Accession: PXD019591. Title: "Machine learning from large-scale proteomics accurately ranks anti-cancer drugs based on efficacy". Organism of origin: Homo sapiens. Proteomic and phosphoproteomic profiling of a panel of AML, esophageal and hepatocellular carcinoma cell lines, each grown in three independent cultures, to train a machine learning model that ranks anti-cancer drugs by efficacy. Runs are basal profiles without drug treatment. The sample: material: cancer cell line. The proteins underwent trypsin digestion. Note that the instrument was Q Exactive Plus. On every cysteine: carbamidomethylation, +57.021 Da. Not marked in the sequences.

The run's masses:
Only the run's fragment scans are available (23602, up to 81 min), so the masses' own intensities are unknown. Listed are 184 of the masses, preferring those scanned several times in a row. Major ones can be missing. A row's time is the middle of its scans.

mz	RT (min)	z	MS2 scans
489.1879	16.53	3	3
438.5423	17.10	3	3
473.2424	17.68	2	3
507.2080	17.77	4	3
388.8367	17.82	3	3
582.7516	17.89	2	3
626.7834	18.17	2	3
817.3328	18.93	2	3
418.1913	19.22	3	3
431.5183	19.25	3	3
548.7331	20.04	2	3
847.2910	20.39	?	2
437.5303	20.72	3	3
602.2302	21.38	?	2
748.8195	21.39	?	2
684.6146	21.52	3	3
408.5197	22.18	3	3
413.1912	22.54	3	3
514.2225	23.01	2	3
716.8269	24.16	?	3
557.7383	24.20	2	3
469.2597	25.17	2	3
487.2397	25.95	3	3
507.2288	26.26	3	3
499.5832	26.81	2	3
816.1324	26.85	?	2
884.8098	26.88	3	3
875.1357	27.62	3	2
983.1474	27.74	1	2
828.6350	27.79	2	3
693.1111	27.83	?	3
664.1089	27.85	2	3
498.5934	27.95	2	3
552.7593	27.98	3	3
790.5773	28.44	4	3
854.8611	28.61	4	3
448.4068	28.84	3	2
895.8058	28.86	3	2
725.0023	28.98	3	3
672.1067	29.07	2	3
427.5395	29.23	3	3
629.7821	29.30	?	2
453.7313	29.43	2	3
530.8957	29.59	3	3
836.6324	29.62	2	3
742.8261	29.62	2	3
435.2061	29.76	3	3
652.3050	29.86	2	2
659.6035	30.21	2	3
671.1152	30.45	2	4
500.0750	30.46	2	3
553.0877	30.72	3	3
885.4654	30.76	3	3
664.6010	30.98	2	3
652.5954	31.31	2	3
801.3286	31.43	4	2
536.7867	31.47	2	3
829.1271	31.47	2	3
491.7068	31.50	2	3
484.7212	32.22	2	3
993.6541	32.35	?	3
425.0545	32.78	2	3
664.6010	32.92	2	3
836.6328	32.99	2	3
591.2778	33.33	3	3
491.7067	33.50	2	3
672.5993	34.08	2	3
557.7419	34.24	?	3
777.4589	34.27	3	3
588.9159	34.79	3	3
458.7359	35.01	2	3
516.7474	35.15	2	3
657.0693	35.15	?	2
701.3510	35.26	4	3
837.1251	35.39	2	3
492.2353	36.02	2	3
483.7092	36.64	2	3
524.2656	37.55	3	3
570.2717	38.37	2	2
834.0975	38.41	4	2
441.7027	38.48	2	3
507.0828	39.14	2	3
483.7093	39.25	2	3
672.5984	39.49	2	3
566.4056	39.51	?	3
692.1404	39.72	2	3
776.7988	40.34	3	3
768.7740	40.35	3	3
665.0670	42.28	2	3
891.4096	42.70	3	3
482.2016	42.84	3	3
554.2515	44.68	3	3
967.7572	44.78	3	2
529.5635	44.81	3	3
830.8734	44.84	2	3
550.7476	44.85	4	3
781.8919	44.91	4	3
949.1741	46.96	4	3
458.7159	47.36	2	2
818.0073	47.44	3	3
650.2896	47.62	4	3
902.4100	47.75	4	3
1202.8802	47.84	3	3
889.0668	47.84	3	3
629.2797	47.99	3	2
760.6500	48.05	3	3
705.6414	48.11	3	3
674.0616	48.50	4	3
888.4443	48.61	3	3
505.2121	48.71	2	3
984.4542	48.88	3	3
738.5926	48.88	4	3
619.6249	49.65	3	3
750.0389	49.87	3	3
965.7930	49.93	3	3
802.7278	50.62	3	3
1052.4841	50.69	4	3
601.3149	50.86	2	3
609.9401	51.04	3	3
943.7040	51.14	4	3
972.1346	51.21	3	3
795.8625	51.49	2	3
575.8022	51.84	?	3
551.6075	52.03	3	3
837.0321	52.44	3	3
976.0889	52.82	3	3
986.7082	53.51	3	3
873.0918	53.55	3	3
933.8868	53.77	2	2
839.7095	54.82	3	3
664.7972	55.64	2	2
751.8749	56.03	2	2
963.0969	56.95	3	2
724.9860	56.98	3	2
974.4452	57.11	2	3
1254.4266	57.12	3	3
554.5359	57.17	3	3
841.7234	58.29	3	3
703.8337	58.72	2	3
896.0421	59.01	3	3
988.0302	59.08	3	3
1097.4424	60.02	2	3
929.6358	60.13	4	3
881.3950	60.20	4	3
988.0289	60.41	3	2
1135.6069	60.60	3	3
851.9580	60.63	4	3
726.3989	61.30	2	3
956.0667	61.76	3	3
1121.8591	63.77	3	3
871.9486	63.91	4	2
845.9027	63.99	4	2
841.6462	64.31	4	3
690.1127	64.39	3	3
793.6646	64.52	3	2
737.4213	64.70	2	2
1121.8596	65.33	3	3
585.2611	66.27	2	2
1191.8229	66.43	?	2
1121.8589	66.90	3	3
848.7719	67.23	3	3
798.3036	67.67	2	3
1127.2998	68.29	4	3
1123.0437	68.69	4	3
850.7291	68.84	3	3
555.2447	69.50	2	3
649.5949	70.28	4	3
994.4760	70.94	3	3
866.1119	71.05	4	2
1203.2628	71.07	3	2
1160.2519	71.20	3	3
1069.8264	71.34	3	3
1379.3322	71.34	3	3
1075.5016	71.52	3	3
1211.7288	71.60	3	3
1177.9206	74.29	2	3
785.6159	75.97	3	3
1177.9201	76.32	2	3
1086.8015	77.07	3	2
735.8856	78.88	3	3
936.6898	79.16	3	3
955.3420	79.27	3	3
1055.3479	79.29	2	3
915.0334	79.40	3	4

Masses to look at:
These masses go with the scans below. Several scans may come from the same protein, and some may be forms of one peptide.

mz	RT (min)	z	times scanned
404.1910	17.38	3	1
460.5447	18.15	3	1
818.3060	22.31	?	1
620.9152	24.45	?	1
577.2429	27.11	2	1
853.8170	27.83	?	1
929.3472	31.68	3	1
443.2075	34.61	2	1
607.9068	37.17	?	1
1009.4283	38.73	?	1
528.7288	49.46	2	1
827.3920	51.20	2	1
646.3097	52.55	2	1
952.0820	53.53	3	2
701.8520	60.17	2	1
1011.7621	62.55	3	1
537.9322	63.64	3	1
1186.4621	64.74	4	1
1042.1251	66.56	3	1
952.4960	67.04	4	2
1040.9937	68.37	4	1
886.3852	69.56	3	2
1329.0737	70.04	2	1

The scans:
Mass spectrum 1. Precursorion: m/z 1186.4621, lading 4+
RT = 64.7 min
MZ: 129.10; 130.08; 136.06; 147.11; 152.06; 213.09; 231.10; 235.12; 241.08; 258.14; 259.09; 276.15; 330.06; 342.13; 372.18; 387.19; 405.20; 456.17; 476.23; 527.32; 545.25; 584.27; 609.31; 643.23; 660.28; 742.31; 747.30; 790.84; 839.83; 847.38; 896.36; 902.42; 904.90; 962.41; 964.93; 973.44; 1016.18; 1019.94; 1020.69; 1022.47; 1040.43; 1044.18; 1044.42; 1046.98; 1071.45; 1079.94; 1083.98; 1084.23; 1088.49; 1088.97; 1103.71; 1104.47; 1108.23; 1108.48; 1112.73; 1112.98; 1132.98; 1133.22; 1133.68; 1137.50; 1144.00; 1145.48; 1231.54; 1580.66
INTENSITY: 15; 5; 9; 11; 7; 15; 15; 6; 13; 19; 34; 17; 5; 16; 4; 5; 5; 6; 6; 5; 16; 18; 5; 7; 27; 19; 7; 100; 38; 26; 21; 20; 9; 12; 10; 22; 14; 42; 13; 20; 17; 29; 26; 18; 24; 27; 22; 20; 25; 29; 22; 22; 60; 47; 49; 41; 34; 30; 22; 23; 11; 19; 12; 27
Candidate peptides:
  EELPDENKS[+79.9663]LEETLHT[+79.9663]VDLS[+79.9663]SDDDLPHDEEALEDS[+79.9663]AEEK, very low, 25%
  EELPDENKS[+79.9663]LEETLHT[+79.9663]VDLSS[+79.9663]DDDLPHDEEALEDS[+79.9663]AEEK, very low, 25%
  EELPDENKS[+79.9663]LEET[+79.9663]LHTVDLS[+79.9663]SDDDLPHDEEALEDS[+79.9663]AEEK, very low, 15%
  EELPDENKS[+79.9663]LEET[+79.9663]LHTVDLSS[+79.9663]DDDLPHDEEALEDS[+79.9663]AEEK, very low, 15%
These differ only in where the modification sits.
Source protein: Caveolae-associated protein 2 (CAVIN2, O95810), if the peptide is right
Annotated peaks for the first candidate: [(790.84, "y14-H3PO4++"), (839.83, "y14++"), (259.09, "b2+"), (660.28, "y6-H3PO4+"), (1580.66, "y14-H3PO4+"), (847.38, "y15-H3PO4++"), (973.44, "y9-H3PO4+"), (896.36, "y15++"), (742.31, "y13-H3PO4++"), (258.14, "y2-H2O+"), (584.27, "int. PDENK"), (276.15, "y2+"), (342.13, "int. PDE"), (545.25, "y5-H3PO4+"), (231.10, "a2+"), (213.09, "int. PD"), (129.10, "y1-H2O+"), (241.08, "b2-H2O+"), (962.41, "y17-H3PO4++"), (147.11, "y1+"), (643.23, "y5+"), (747.30, "b12++"), (476.23, "y4+"), (235.12, "int. PH"), (456.17, "int. PDEN"), (405.20, "y3+"), (387.19, "y3-H2O+"), (130.08, "y1-NH3+"), (372.18, "b3+")]

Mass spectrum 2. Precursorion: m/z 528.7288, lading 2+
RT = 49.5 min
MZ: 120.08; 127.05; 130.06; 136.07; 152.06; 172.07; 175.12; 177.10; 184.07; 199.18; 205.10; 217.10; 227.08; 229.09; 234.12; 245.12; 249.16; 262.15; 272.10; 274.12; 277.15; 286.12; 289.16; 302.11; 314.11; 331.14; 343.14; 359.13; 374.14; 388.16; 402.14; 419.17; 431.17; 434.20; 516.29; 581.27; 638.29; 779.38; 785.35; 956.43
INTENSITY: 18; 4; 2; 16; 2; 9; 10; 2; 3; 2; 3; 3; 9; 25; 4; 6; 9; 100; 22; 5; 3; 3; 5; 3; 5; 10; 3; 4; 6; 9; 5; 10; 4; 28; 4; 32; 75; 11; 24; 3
Candidate peptides: unidentified

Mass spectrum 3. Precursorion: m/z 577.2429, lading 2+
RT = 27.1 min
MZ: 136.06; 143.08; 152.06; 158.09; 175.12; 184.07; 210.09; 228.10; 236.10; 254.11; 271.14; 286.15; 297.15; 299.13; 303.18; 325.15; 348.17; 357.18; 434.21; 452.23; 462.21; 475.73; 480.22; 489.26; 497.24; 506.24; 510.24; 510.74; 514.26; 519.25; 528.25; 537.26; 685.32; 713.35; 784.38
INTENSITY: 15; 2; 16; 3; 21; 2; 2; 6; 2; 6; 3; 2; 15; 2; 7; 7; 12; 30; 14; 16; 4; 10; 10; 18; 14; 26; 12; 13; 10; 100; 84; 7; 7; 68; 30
Candidate peptides:
  S[+79.9663]TTAHSWQR, low, 50%
  STT[+79.9663]AHSWQR, low, 40%
  ST[+79.9663]TAHSWQR, very low, 10%
These differ only in where the modification sits.
Source protein: G patch domain-containing protein 8 (GPATCH8, Q9UKJ3)
Annotated peaks for the first candidate: [(528.25, "parent-H3PO4++"), (713.35, "y5+"), (357.18, "y5++"), (784.38, "y6+"), (175.12, "y1+"), (489.26, "y3+"), (434.21, "y7-H2O++"), (348.17, "y5-H2O++"), (480.22, "b5-H3PO4+"), (303.18, "y2+"), (158.09, "y1-NH3+"), (286.15, "y2-NH3+")]

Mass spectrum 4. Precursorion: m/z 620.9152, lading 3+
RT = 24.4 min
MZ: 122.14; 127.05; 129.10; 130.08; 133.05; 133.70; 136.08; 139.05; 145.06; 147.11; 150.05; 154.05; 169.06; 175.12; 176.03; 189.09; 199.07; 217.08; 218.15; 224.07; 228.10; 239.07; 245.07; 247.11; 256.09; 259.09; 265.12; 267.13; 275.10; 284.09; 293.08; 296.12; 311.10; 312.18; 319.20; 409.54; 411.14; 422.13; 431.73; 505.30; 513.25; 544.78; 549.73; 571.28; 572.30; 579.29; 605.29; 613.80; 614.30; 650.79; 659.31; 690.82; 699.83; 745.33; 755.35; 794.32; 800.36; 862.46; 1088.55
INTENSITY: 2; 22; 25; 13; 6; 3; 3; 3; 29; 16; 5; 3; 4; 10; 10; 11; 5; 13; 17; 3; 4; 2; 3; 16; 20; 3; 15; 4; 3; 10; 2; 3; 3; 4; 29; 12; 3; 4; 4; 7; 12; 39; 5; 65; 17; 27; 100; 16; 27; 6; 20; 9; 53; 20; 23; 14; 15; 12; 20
Candidate peptides:
  GSEGDCS[+79.9663]PEDKNSVTAK, very high, 99%
Source protein: G patch domain-containing protein 8 (GPATCH8, Q9UKJ3)
Annotated peaks: [(544.78, "y10++"), (145.06, "b2+"), (319.20, "y3+"), (579.29, "y11-H3PO4++"), (129.10, "y1-H2O+"), (127.05, "b2-H2O+"), (256.09, "b3-H2O+"), (659.31, "y12-H3PO4++"), (745.33, "y14-H3PO4++"), (1088.55, "y10+"), (218.15, "y2+"), (147.11, "y1+"), (794.32, "y14++"), (130.08, "y1-NH3+"), (862.46, "y8+"), (505.30, "y5+"), (431.73, "y8++")]

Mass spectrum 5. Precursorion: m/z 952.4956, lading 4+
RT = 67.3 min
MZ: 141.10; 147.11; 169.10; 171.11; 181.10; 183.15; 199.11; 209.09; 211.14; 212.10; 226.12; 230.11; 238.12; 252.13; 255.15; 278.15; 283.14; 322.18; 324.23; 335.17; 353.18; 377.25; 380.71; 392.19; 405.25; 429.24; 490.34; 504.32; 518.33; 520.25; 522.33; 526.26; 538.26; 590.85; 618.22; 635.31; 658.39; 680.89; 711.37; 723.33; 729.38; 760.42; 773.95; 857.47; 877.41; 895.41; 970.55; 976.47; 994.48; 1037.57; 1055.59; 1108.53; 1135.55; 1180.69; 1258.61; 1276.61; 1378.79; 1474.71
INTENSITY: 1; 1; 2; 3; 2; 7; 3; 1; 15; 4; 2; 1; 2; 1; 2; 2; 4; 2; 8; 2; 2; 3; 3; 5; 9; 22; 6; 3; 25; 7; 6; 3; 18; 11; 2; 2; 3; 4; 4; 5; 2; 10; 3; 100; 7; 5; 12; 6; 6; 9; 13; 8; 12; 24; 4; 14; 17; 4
Candidate peptides:
  AS[+79.9663]PATQPPPLLPPSATGPDATVGGPAPTPLLPPSATASVK, moderate, 75%
  ASPAT[+79.9663]QPPPLLPPSATGPDATVGGPAPTPLLPPSATASVK, very low, 10%
These differ only in where the modification sits.
Source protein: KH domain-containing, RNA-binding, signal transduction-associated protein 1 (KHDRBS1, Q07666)
Annotated peaks for the first candidate: [(857.47, "y9+"), (518.33, "int. PPPLL"), (1180.69, "y12+"), (429.24, "y9++"), (538.26, "b6-H3PO4+"), (1378.79, "y14+"), (211.14, "int. PL"), (1055.59, "b11-H3PO4+"), (970.55, "y10+"), (1135.55, "b11-H2O+"), (590.85, "y12++"), (760.42, "y8+"), (405.25, "int. PPPL"), (324.23, "int. PLL"), (183.15, "int. PL-CO"), (522.33, "int. PTPLL"), (680.89, "y14-H2O++"), (283.14, "int. GGPA"), (212.10, "int. GGP"), (199.11, "int. PT"), (773.95, "y16++"), (171.11, "int. PT-CO"), (380.71, "y8++"), (181.10, "int. PT-H2O"), (169.10, "int. PA"), (353.18, "int. PPSA"), (635.31, "b7-H3PO4+"), (238.12, "b3-H3PO4+"), (618.22, "b6-H2O+"), (226.12, "int. QP"), (141.10, "int. PA-CO"), (147.11, "y1+"), (230.11, "int. TQ")]

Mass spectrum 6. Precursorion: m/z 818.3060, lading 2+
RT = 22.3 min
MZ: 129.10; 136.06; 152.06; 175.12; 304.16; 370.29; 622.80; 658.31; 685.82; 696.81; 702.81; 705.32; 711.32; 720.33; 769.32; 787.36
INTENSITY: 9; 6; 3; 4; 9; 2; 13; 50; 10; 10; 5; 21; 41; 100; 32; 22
Candidate peptides:
  S[+79.9663]GS[+79.9663]GGGSAKEPQEER, moderate, 80%
  S[+79.9663]GSGGGS[+79.9663]AKEPQEER, very low, 5%
These differ only in where the modification sits.
Source protein: Serine/threonine-protein kinase WNK1 (WNK1, Q9H4A3)
Annotated peaks for the first candidate: [(658.31, "y5+"), (769.32, "parent-H3PO4++"), (787.36, "y6+"), (622.80, "y12++"), (685.82, "y14-H3PO4++"), (304.16, "y2+"), (175.12, "y1+")]

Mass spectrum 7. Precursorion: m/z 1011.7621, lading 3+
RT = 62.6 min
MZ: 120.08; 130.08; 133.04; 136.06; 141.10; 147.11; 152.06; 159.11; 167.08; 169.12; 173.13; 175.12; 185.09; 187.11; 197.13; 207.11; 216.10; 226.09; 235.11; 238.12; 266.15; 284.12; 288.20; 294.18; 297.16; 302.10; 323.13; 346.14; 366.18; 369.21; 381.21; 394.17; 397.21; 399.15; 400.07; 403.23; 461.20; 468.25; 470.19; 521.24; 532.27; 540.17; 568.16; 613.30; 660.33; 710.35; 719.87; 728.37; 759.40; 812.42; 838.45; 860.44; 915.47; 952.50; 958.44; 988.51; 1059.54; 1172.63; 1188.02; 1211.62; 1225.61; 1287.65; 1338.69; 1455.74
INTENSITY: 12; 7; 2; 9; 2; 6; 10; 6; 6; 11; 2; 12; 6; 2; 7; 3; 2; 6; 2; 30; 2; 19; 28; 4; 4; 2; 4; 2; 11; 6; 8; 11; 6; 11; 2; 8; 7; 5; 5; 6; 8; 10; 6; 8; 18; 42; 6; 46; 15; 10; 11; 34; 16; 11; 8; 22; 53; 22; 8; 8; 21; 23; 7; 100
Candidate peptides:
  VPSFES[+79.9663]FEDDCSQSLCLNKPTMSFK, low, 40%
  VPS[+79.9663]FESFEDDCSQSLCLNKPTMSFK, low, 40%
These differ only in where the modification sits.
Source protein: Protein C-ets-2 (ETS2, P15036), if the peptide is right
Annotated peaks for the first candidate: [(710.35, "y6+"), (1225.61, "y10+"), (120.08, "F immonium"), (952.50, "y8+"), (838.45, "y7+"), (381.21, "y3+"), (613.30, "y5+"), (958.44, "y16++"), (197.13, "b2+"), (1338.69, "y11+"), (130.08, "y1-NH3+"), (147.11, "y1+"), (294.18, "y2+"), (266.15, "b3-H2O+"), (133.04, "C(cam) immonium")]

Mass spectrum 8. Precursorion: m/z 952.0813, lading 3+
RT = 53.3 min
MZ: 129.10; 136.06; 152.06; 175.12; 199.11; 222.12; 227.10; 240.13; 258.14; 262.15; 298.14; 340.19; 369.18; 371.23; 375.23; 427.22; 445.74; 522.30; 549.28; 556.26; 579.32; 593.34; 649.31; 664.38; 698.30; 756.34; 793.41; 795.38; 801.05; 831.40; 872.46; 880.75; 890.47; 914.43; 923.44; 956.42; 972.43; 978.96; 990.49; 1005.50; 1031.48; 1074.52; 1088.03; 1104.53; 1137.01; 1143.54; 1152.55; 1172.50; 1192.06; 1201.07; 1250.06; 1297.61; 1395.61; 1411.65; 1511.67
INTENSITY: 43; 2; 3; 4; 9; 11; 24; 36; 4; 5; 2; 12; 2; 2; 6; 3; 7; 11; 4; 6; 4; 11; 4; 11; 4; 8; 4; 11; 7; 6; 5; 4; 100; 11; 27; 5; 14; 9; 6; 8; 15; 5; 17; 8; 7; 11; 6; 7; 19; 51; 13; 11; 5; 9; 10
Candidate peptides:
  EKPELSEPSHLNGPS[+79.9663]S[+79.9663]DPEAAFLSR, moderate, 75%
  EKPELSEPS[+79.9663]HLNGPSS[+79.9663]DPEAAFLSR, very low, 20%
These differ only in where the modification sits.
Source protein: Serine/threonine-protein kinase WNK1 (WNK1, Q9H4A3)
Annotated peaks for the first candidate: [(890.47, "y8+"), (240.13, "b2-H2O+"), (227.10, "int. PE"), (972.43, "y18-H3PO4++"), (1250.06, "y23-H3PO4++"), (340.19, "int. PEL"), (664.38, "y6+"), (593.34, "y5+"), (522.30, "y4+"), (795.38, "b7-H2O+"), (199.11, "int. PE-CO"), (1005.50, "y9+"), (1137.01, "y21-H3PO4++"), (445.74, "y8++"), (1172.50, "y10+"), (556.26, "int. PELSE"), (375.23, "y3+"), (872.46, "y8-H2O+"), (262.15, "y2+"), (1074.52, "y10-H3PO4+"), (549.28, "int. PSHLN"), (698.30, "y13-H3PO4++"), (175.12, "y1+"), (579.32, "b5-H2O+"), (793.41, "y7+"), (258.14, "b2+"), (427.22, "int. PELS"), (369.18, "int. PEAA"), (298.14, "int. PEA")]

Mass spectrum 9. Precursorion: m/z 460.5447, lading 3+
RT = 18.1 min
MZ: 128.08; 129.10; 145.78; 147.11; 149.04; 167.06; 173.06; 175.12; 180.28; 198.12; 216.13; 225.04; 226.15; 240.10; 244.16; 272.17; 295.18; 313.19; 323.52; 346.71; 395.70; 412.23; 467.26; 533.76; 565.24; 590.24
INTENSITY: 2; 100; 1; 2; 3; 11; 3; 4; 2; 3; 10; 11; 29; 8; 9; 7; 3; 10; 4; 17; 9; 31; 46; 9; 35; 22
Candidate peptides:
  SKGDSDPKPGS[+79.9663]PK, very high, 99%
Source protein: PHD finger protein 20 (PHF20, Q9BVI0)
Annotated peaks: [(129.10, "y1-H2O+"), (467.26, "y5-H3PO4+"), (565.24, "y5+"), (226.15, "y2-H2O+"), (590.24, "b6+"), (346.71, "y7-H3PO4++"), (216.13, "b2+"), (313.19, "y3-H3PO4+"), (244.16, "y2+"), (533.76, "y11-H3PO4++"), (395.70, "y7++"), (198.12, "b2-H2O+"), (173.06, "int. GD"), (147.11, "y1+")]

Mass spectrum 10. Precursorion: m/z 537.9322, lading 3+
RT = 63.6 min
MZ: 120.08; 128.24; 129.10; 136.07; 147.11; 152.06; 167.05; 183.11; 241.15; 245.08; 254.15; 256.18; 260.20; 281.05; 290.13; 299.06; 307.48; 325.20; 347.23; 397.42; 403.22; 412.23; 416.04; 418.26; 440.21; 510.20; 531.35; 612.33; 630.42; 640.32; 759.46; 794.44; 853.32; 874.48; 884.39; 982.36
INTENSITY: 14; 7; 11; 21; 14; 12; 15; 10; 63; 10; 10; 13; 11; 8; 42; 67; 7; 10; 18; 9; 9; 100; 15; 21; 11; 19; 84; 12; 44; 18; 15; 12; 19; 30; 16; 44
Candidate peptides:
  RVSS[+79.9663]PMDEVLASLK, moderate, 65%
  RVS[+79.9663]SPMDEVLASLK, very low, 35%
These differ only in where the modification sits.
Source protein: Junction-mediating and -regulatory protein (JMY, Q8N9B5)
Annotated peaks for the first candidate: [(412.23, "b4-H3PO4+"), (531.35, "y5+"), (630.42, "y6+"), (982.36, "b8+"), (874.48, "y8+"), (418.26, "y4+"), (510.20, "b4+"), (853.32, "b7+"), (347.23, "y3+"), (640.32, "b6-H3PO4+"), (884.39, "b8-H3PO4+"), (759.46, "y7+"), (147.11, "y1+"), (120.08, "b2-NH3++"), (256.18, "b2+"), (260.20, "y2+"), (129.10, "y1-H2O+"), (325.20, "b3-H2O+"), (245.08, "int. DE")]

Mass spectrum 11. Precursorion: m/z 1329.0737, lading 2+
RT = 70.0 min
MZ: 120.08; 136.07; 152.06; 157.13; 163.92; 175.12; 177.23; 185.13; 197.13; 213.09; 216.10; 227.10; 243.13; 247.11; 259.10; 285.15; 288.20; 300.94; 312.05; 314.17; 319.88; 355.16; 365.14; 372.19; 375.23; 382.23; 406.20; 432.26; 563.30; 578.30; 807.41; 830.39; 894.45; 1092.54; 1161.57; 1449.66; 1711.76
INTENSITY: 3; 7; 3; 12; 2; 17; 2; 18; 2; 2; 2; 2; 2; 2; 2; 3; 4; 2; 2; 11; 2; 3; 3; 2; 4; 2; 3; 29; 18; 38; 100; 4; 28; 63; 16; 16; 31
Candidate peptides:
  ALEYSNGIFDCQS[+79.9663]PTSPFMGSLR, very high, 99%
Source protein: Liprin-beta-1 (PPFIBP1, Q86W92)
Annotated peaks: [(807.41, "y7+"), (1092.54, "y10+"), (1711.76, "y15-H3PO4+"), (432.26, "y4+"), (894.45, "y8+"), (185.13, "b2+"), (563.30, "y5+"), (175.12, "y1+"), (1449.66, "y13-H3PO4+"), (1161.57, "y11-H3PO4+"), (157.13, "a2+"), (314.17, "b3+"), (288.20, "y2+"), (375.23, "y3+"), (406.20, "int. LEY"), (120.08, "F immonium"), (285.15, "int. NGI"), (365.14, "int. YSN"), (259.10, "int. SNG"), (372.19, "int. SNGI"), (243.13, "int. LE")]

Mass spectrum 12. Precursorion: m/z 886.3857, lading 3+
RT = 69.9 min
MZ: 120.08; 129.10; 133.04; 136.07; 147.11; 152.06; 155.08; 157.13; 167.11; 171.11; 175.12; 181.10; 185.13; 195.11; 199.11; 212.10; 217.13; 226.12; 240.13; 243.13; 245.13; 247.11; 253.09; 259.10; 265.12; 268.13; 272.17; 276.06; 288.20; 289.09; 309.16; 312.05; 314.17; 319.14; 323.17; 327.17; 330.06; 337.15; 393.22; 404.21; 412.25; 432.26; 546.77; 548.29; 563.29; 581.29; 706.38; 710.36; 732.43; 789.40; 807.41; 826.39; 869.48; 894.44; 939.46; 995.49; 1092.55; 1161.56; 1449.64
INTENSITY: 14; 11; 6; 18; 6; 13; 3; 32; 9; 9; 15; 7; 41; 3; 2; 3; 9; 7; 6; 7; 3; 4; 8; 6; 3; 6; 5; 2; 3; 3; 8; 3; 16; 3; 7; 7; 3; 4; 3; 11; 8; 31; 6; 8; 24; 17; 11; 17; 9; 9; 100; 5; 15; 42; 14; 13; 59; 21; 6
The same neutral mass as scan 11, at another charge and at about the same time. Recurring here: scan 11's b3+, y1+, y2+, y4+, y5+, y7+, y8+ and y10+.
Candidate peptides:
  ALEYSNGIFDCQS[+79.9663]PTSPFMGSLR, very high, 99%
Source protein: Liprin-beta-1 (PPFIBP1, Q86W92)
Annotated peaks: [(807.41, "y7+"), (1092.55, "y10+"), (894.44, "y8+"), (185.13, "b2+"), (157.13, "a2+"), (432.26, "y4+"), (563.29, "y5+"), (1161.56, "y11-H3PO4+"), (581.29, "y11-H3PO4++"), (710.36, "y6+"), (314.17, "b3+"), (175.12, "y1+"), (120.08, "F immonium"), (404.21, "y7++"), (217.13, "int. PF-CO"), (171.11, "int. GI"), (789.40, "y7-H2O+"), (243.13, "int. LE"), (181.10, "int. PT-H2O"), (259.10, "int. SNG"), (546.77, "y10++"), (133.04, "C(cam) immonium"), (1449.64, "y13-H3PO4+"), (289.09, "int. CQ"), (245.13, "int. PF"), (288.20, "y2+"), (276.06, "int. DC"), (199.11, "int. PT")]

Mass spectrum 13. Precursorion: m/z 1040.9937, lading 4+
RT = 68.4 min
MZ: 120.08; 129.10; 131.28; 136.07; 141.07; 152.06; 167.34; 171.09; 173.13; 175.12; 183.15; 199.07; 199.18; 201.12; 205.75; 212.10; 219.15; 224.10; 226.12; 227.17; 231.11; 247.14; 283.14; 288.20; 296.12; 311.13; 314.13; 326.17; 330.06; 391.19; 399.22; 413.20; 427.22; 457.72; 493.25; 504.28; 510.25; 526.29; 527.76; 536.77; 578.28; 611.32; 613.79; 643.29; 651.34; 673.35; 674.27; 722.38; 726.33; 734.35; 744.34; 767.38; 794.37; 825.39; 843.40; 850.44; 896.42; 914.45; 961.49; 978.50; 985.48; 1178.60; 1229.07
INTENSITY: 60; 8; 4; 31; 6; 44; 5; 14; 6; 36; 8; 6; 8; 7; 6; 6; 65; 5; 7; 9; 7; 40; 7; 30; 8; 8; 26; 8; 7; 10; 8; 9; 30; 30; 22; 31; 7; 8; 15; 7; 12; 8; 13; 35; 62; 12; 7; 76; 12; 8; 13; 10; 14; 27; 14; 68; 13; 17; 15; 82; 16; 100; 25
Candidate peptides:
  VFPSEITDTVAASTAQS[+79.9663]PGM[+15.9949]NLSHSASSLSLQQAFSELR, low, 40%
  VFPSEITDTVAAS[+79.9663]TAQSPGM[+15.9949]NLSHSASSLSLQQAFSELR, very low, 10%
  VFPSEITDT[+79.9663]VAASTAQSPGM[+15.9949]NLSHSASSLSLQQAFSELR, very low, 10%
  VFPSEITDTVAASTAQSPGM[+15.9949]NLSHS[+79.9663]ASSLSLQQAFSELR, very low, 5%
These differ only in where the modification sits.
Source protein: Serine/threonine-protein kinase WNK1 (WNK1, Q9H4A3), if the peptide is right
Annotated peaks for the first candidate: [(1178.60, "y10+"), (978.50, "y8+"), (722.38, "y6+"), (850.44, "y7+"), (219.15, "a2+"), (651.34, "y5+"), (120.08, "F immonium"), (247.14, "b2+"), (175.12, "y1+"), (643.29, "int. PSEITD"), (504.28, "y4+"), (288.20, "y2+"), (427.22, "int. PSEI"), (314.13, "int. PSE"), (673.35, "b6+"), (296.12, "int. PSE-H2O"), (201.12, "int. TV"), (173.13, "int. TV-CO")]

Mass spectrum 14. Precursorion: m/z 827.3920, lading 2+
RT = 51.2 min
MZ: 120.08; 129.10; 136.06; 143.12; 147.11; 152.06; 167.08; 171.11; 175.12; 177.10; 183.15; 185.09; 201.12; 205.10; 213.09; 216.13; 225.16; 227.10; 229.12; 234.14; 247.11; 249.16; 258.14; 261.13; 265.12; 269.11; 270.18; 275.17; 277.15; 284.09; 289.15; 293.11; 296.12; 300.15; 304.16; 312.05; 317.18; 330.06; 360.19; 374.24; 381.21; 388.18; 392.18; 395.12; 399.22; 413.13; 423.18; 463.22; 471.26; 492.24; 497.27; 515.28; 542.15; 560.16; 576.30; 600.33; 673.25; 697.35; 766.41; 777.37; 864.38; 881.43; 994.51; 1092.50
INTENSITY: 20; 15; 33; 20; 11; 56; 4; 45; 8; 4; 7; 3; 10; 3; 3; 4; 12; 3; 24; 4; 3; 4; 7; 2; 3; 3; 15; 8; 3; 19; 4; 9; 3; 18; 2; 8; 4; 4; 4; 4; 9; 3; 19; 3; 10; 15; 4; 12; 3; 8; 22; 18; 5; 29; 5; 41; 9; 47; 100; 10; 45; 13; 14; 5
Candidate peptides:
  VAVEYLDPS[+79.9663]PEVQK, very high, 99%
Source protein: Mitotic checkpoint protein BUB3 (BUB3, O43684)
Annotated peaks: [(766.41, "y7-H3PO4+"), (171.11, "b2+"), (864.38, "y7+"), (600.33, "y5+"), (229.12, "int. VE"), (143.12, "a2+"), (392.18, "int. VEY"), (300.15, "int. AVE"), (129.10, "y1-H2O+"), (270.18, "b3+"), (994.51, "y9-H3PO4+"), (881.43, "y8-H3PO4+"), (463.22, "int. AVEY"), (147.11, "y1+"), (201.12, "int. VE-CO"), (399.22, "b4+"), (293.11, "int. EY"), (381.21, "b4-H2O+"), (275.17, "y2+"), (258.14, "y2-NH3+"), (249.16, "int. YL-CO"), (374.24, "y3+"), (277.15, "int. YL"), (185.09, "int. DP-CO"), (227.10, "int. PE"), (265.12, "int. EY-CO"), (213.09, "int. DP")]

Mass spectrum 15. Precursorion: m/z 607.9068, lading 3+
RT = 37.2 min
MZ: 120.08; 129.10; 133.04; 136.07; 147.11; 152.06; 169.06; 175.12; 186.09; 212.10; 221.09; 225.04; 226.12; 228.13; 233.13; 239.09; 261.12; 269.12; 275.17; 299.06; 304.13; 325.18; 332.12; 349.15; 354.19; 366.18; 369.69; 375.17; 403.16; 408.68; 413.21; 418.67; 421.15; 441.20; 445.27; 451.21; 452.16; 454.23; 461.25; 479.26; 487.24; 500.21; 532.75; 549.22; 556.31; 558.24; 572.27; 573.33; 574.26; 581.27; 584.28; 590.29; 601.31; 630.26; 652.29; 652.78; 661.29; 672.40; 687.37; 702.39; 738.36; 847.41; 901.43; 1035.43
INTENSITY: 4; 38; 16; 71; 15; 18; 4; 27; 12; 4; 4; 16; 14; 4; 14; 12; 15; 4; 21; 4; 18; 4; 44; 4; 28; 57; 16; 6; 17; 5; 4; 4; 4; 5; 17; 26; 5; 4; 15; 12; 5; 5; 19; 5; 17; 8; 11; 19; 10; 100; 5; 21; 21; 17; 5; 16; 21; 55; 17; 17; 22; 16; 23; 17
Candidate peptides:
  [-17.0265]-QGYACPYYHNS[+79.9663]KDR, very high, 99%
Source protein: RING finger protein unkempt homolog (UNK, Q9C0B0)
Annotated peaks: [(581.27, "y9-H3PO4++"), (136.07, "Y immonium"), (332.12, "b3+"), (175.12, "y1+"), (451.21, "y7-H3PO4++"), (901.43, "y7-H3PO4+"), (738.36, "y6-H3PO4+"), (661.29, "y10-H3PO4++"), (601.31, "y5-H3PO4+"), (532.75, "y8-H3PO4++"), (304.13, "a3+"), (403.16, "b4+"), (630.26, "y9++"), (369.69, "y6-H3PO4++"), (133.04, "C(cam) immonium"), (261.12, "int. PY"), (233.13, "int. PY-CO"), (375.17, "a4+"), (500.21, "y7++"), (452.16, "int. GYAC"), (421.15, "int. CPY"), (418.67, "y6++"), (169.06, "b2+")]

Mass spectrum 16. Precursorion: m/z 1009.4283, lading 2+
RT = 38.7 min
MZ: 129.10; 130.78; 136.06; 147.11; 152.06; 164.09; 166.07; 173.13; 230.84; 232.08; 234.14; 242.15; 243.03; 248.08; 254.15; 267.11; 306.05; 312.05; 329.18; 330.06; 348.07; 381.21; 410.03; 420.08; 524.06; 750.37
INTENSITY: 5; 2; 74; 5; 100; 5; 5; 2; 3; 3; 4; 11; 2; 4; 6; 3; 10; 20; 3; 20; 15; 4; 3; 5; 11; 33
Candidate peptides:
  ASLQSGQEGAGDS[+79.9663]PGSQFSK, low, 50%
Source protein: Forkhead box protein O1 (FOXO1, Q12778), if the peptide is right
Annotated peaks: [(750.37, "y7+"), (254.15, "b3-H2O+"), (129.10, "y1-H2O+"), (147.11, "y1+"), (234.14, "y2+"), (381.21, "y3+")]

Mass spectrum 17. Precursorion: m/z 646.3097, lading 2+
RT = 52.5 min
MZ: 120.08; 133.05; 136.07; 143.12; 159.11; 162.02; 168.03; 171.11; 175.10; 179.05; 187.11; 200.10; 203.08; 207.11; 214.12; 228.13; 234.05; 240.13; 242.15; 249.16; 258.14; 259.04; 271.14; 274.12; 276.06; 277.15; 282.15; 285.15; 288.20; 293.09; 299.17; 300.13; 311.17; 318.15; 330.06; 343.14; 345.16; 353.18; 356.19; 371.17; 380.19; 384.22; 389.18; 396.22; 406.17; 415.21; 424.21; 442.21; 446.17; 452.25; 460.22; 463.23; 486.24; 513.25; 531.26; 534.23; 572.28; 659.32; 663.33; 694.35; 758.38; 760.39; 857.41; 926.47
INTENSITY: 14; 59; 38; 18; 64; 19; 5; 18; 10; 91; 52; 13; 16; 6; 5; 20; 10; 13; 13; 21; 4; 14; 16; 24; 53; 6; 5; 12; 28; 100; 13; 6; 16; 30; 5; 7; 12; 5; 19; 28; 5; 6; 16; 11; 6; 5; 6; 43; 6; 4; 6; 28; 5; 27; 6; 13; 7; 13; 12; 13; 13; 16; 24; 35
Candidate peptides:
  SVMAAAQVAGLNC, very high, 99%
Source protein: Heat shock 70 kDa protein 4L (HSPA4L, O95757)
Annotated peaks: [(293.09, "y2+"), (179.05, "y1+"), (159.11, "a2+"), (276.06, "y2-NH3+"), (187.11, "b2+"), (442.21, "b5-H2O+"), (318.15, "b3+"), (371.17, "b4-H2O+"), (513.25, "b6-H2O+"), (274.12, "int. MAA"), (228.13, "int. QV"), (356.19, "int. QVAG"), (143.12, "int. VA-CO"), (171.11, "int. VA"), (271.14, "int. AAQ"), (389.18, "b4+"), (203.08, "int. MA"), (200.10, "int. AQ"), (299.17, "int. AQV"), (242.15, "int. AGL"), (758.38, "b8+"), (659.32, "b7+"), (534.23, "y5+"), (345.16, "int. MAAA"), (285.15, "int. GLN"), (446.17, "y4-NH3+"), (460.22, "b5+"), (406.17, "y3+"), (300.13, "b3-H2O+"), (531.26, "b6+"), (214.12, "int. AAA")]

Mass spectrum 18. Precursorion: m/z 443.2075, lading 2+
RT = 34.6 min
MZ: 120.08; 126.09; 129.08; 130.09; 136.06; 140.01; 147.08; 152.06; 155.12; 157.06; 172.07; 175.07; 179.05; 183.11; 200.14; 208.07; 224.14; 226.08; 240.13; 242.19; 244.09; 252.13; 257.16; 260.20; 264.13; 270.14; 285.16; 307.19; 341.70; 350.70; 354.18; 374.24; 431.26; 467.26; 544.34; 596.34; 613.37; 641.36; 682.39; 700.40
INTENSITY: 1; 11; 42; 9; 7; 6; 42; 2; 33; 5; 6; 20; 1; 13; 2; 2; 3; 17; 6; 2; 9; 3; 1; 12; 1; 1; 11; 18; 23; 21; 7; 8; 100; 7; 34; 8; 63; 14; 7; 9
Candidate peptides:
  SSS[+79.9663]LGNLK, very high, 99%
Source protein: Liprin-beta-1 (PPFIBP1, Q86W92)
Annotated peaks: [(431.26, "y4+"), (613.37, "y6-H3PO4+"), (544.34, "y5+"), (350.70, "y7-H3PO4++"), (175.07, "b2+"), (307.19, "y6-H3PO4++"), (260.20, "y2+"), (285.16, "int. LGN"), (700.40, "y7-H3PO4+"), (244.09, "b3-H3PO4+"), (130.09, "y1-NH3+"), (374.24, "y3+"), (172.07, "int. GN"), (157.06, "b2-H2O+"), (242.19, "y2-H2O+")]

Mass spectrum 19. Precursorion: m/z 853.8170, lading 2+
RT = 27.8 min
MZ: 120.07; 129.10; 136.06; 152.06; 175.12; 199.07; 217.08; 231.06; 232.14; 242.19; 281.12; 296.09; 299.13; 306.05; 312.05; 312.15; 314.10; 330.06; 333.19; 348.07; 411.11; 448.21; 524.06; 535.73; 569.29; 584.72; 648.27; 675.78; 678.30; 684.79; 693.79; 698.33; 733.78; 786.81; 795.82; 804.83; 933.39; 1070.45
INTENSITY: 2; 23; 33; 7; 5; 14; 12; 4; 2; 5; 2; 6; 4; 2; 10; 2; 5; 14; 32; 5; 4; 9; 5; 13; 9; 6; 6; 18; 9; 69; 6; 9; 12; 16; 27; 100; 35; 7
Candidate peptides:
  [-17.0265]-QEPGGSHGS[+79.9663]ETEDTGR, high, 95%
Source protein: G patch domain-containing protein 8 (GPATCH8, Q9UKJ3)
Annotated peaks: [(804.83, "parent-H3PO4++"), (684.79, "y14-H3PO4++"), (933.39, "y9-H3PO4+"), (333.19, "y3+"), (199.07, "int. DT-H2O"), (535.73, "y10-H3PO4++"), (733.78, "y14++"), (217.08, "int. DT"), (678.30, "y6+"), (448.21, "y4+"), (1070.45, "y10-H3PO4+"), (584.72, "y10++"), (175.12, "y1+"), (299.13, "int. PGGS"), (232.14, "y2+")]

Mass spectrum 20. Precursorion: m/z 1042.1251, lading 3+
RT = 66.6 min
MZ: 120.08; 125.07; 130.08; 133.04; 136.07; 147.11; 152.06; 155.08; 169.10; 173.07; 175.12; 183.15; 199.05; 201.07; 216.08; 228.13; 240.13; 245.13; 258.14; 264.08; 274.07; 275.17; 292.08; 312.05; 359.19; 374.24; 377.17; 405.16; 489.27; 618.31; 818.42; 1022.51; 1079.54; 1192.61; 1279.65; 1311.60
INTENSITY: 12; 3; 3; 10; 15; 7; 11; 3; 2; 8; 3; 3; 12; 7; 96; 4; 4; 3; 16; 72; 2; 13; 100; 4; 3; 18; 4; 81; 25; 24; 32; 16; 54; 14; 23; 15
Candidate peptides:
  CMLFSSALVSSHS[+79.9663]DNESLGGFSIEDVQK, very low, 20%
  CMLFSSALVS[+79.9663]SHSDNESLGGFSIEDVQK, very low, 20%
  CMLFSSALVSS[+79.9663]HSDNESLGGFSIEDVQK, very low, 20%
  CMLFSS[+79.9663]ALVSSHSDNESLGGFSIEDVQK, very low, 15%
These differ only in where the modification sits.
Source protein: PHD finger protein 6 (PHF6, Q8IWS0), if the peptide is right
Annotated peaks for the first candidate: [(292.08, "b2+"), (405.16, "b3+"), (264.08, "a2+"), (1079.54, "y10+"), (818.42, "y7+"), (489.27, "y4+"), (618.31, "y5+"), (1279.65, "y12+"), (374.24, "y3+"), (1022.51, "y9+"), (258.14, "y2-NH3+"), (1311.60, "y25-H3PO4++"), (1192.61, "y11+"), (275.17, "y2+"), (120.08, "F immonium"), (133.04, "a1+"), (147.11, "y1+"), (228.13, "int. VQ"), (377.17, "a3+"), (359.19, "int. SSAL"), (130.08, "y1-NH3+"), (245.13, "int. ML"), (274.07, "b2-H2O+")]

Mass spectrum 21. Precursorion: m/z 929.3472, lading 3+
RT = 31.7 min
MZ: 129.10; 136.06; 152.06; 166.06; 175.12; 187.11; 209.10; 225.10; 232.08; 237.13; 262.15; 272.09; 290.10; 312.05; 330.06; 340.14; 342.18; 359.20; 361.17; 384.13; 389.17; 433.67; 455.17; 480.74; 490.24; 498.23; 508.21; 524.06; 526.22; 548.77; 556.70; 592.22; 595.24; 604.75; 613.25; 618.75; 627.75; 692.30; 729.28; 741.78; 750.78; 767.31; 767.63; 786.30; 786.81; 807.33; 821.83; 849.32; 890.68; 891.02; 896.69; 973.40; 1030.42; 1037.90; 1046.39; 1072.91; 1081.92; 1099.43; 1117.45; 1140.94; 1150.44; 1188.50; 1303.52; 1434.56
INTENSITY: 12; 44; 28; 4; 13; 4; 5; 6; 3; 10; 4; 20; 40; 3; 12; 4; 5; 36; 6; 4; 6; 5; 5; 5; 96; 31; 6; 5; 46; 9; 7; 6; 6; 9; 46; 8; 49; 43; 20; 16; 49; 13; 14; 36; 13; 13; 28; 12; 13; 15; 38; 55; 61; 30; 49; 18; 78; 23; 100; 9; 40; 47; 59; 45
Candidate peptides:
  SSDVHSSGSSDAHMDASGPS[+79.9663]DSDMPSR, very high, 98%
Source protein: U2 snRNP-associated SURP motif-containing protein (U2SURP, O15042)
Annotated peaks: [(1117.45, "b12+"), (490.24, "y4+"), (1081.92, "y22-H3PO4++"), (1030.42, "y10-H3PO4+"), (1303.52, "y13-H3PO4+"), (973.40, "y9-H3PO4+"), (1046.39, "b11+"), (627.75, "b13++"), (750.78, "b15++"), (1188.50, "y12-H3PO4+"), (613.25, "b6+"), (526.22, "b5+"), (1434.56, "y14-H3PO4+"), (692.30, "y6+"), (290.10, "b3+"), (1150.44, "y23-H3PO4++"), (896.69, "parent-H3PO4+++"), (359.20, "y3+"), (786.30, "b16++"), (498.23, "a5+"), (821.83, "y16-H3PO4++"), (1099.43, "b12-H2O+"), (272.09, "b3-H2O+"), (741.78, "b15-H2O++"), (807.33, "y7+"), (175.12, "y1+"), (849.32, "b18-H2O++"), (237.13, "int. VH"), (618.75, "b13-H2O++"), (508.21, "b5-H2O+"), (361.17, "a4+"), (595.24, "b6-H2O+"), (389.17, "b4+"), (225.10, "int. HS"), (209.10, "int. AH"), (342.18, "y3-NH3+"), (455.17, "int. DAHM"), (384.13, "int. HMD"), (340.14, "int. AHM"), (262.15, "y2+")]

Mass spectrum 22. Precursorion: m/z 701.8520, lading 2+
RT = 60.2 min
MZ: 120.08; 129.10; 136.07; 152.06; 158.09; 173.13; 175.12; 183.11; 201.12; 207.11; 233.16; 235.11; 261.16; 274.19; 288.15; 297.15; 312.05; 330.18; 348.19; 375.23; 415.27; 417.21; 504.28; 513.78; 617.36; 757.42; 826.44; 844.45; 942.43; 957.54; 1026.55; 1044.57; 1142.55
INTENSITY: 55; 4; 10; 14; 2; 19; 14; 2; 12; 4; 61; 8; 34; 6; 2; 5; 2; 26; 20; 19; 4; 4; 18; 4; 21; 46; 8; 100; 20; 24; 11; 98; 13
Candidate peptides:
  IFSLSGT[+79.9663]LETVR, high, 95%
  IFSLS[+79.9663]GTLETVR, very low, 5%
These differ only in where the modification sits.
Source protein: Polymerase delta-interacting protein 2 (POLDIP2, Q9Y2S7)
Annotated peaks for the first candidate: [(844.45, "y8-H3PO4+"), (1044.57, "y10-H3PO4+"), (233.16, "a2+"), (120.08, "F immonium"), (757.42, "y7-H3PO4+"), (261.16, "b2+"), (330.18, "b3-H2O+"), (957.54, "y9-H3PO4+"), (617.36, "y5+"), (348.19, "b3+"), (942.43, "y8+"), (375.23, "y3+"), (173.13, "int. SL-CO"), (504.28, "y4+"), (175.12, "y1+"), (1142.55, "y10+"), (201.12, "int. SL"), (235.11, "int. FS"), (274.19, "y2+"), (207.11, "int. FS-CO"), (288.15, "int. SLS"), (158.09, "y1-NH3+"), (183.11, "int. SL-H2O")]

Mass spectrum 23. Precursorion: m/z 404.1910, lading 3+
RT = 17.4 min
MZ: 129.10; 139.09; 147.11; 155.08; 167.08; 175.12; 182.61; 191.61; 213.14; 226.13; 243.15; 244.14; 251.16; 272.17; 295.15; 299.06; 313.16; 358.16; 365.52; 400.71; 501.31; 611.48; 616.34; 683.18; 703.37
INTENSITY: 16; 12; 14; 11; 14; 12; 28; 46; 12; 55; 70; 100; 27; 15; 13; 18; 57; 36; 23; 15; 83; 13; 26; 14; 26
Candidate peptides:
  RSS[+79.9663]PSDTRPK, moderate, 80%
  RS[+79.9663]SPSDTRPK, very low, 15%
These differ only in where the modification sits.
Source protein: PHD finger protein 6 (PHF6, Q8IWS0)
Annotated peaks for the first candidate: [(244.14, "b2+"), (501.31, "y4+"), (313.16, "b3-H3PO4+"), (226.13, "b2-H2O+"), (251.16, "y4++"), (616.34, "y5+"), (703.37, "y6+"), (129.10, "y1-H2O+"), (400.71, "y7++"), (147.11, "y1+")]

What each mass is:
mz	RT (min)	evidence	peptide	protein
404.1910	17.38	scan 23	RSS[+79.9663]PSDTRPK (site uncertain)	PHF6
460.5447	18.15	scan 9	SKGDSDPKPGS[+79.9663]PK	PHF20
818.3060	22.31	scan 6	S[+79.9663]GS[+79.9663]GGGSAKEPQEER (site uncertain)	WNK1
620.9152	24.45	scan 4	GSEGDCS[+79.9663]PEDKNSVTAK	GPATCH8
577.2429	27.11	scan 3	S[+79.9663]TTAHSWQR (site uncertain)	GPATCH8
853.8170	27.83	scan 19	[-17.0265]-QEPGGSHGS[+79.9663]ETEDTGR	GPATCH8
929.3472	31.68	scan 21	SSDVHSSGSSDAHMDASGPS[+79.9663]DSDMPSR	U2SURP
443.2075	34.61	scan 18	SSS[+79.9663]LGNLK	PPFIBP1
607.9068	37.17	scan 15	[-17.0265]-QGYACPYYHNS[+79.9663]KDR	UNK
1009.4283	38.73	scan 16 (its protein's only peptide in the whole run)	ASLQSGQEGAGDS[+79.9663]PGSQFSK (uncertain)	FOXO1, if the peptide is right (rests on one peptide)
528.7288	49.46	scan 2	unlabelled	-
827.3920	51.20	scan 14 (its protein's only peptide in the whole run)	VAVEYLDPS[+79.9663]PEVQK	BUB3 (rests on one peptide)
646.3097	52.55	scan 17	SVMAAAQVAGLNC	HSPA4L
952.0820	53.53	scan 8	EKPELSEPSHLNGPS[+79.9663]S[+79.9663]DPEAAFLSR (site uncertain)	WNK1
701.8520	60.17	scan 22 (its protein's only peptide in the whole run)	IFSLSGT[+79.9663]LETVR (site uncertain)	POLDIP2 (rests on one peptide)
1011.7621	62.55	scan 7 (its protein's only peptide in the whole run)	VPSFES[+79.9663]FEDDCSQSLCLNKPTMSFK (only a guess)	ETS2, if the peptide is right (rests on one peptide)
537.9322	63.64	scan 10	RVSS[+79.9663]PMDEVLASLK (site uncertain)	JMY
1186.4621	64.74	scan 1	EELPDENKS[+79.9663]LEETLHT[+79.9663]VDLS[+79.9663]SDDDLPHDEEALEDS[+79.9663]AEEK (only a guess)	CAVIN2, if the peptide is right
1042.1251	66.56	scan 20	CMLFSSALVSSHS[+79.9663]DNESLGGFSIEDVQK (only a guess)	PHF6, if the peptide is right
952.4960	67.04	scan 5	AS[+79.9663]PATQPPPLLPPSATGPDATVGGPAPTPLLPPSATASVK (site uncertain)	KHDRBS1
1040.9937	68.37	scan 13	VFPSEITDTVAASTAQS[+79.9663]PGM[+15.9949]NLSHSASSLSLQQAFSELR (only a guess)	WNK1, if the peptide is right
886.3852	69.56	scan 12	ALEYSNGIFDCQS[+79.9663]PTSPFMGSLR	PPFIBP1
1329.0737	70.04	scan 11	ALEYSNGIFDCQS[+79.9663]PTSPFMGSLR	PPFIBP1

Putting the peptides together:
- Scans 3, 4 and 19: 3 peptides of G patch domain-containing protein 8 (GPATCH8, Q9UKJ3). These scans cover residues 645-660, 976-984 and 1075-1091 of its 1502 residues.
- Scans 6 and 8: 2 peptides of Serine/threonine-protein kinase WNK1 (WNK1, Q9H4A3). These scans cover residues 183-197 and 1997-2021 of its 2382 residues. Scan 13 may belong here too.
- Scans 11, 12 and 18: 2 peptides of Liprin-beta-1 (PPFIBP1, Q86W92). These scans cover residues 25-47 and 464-471 of its 1011 residues.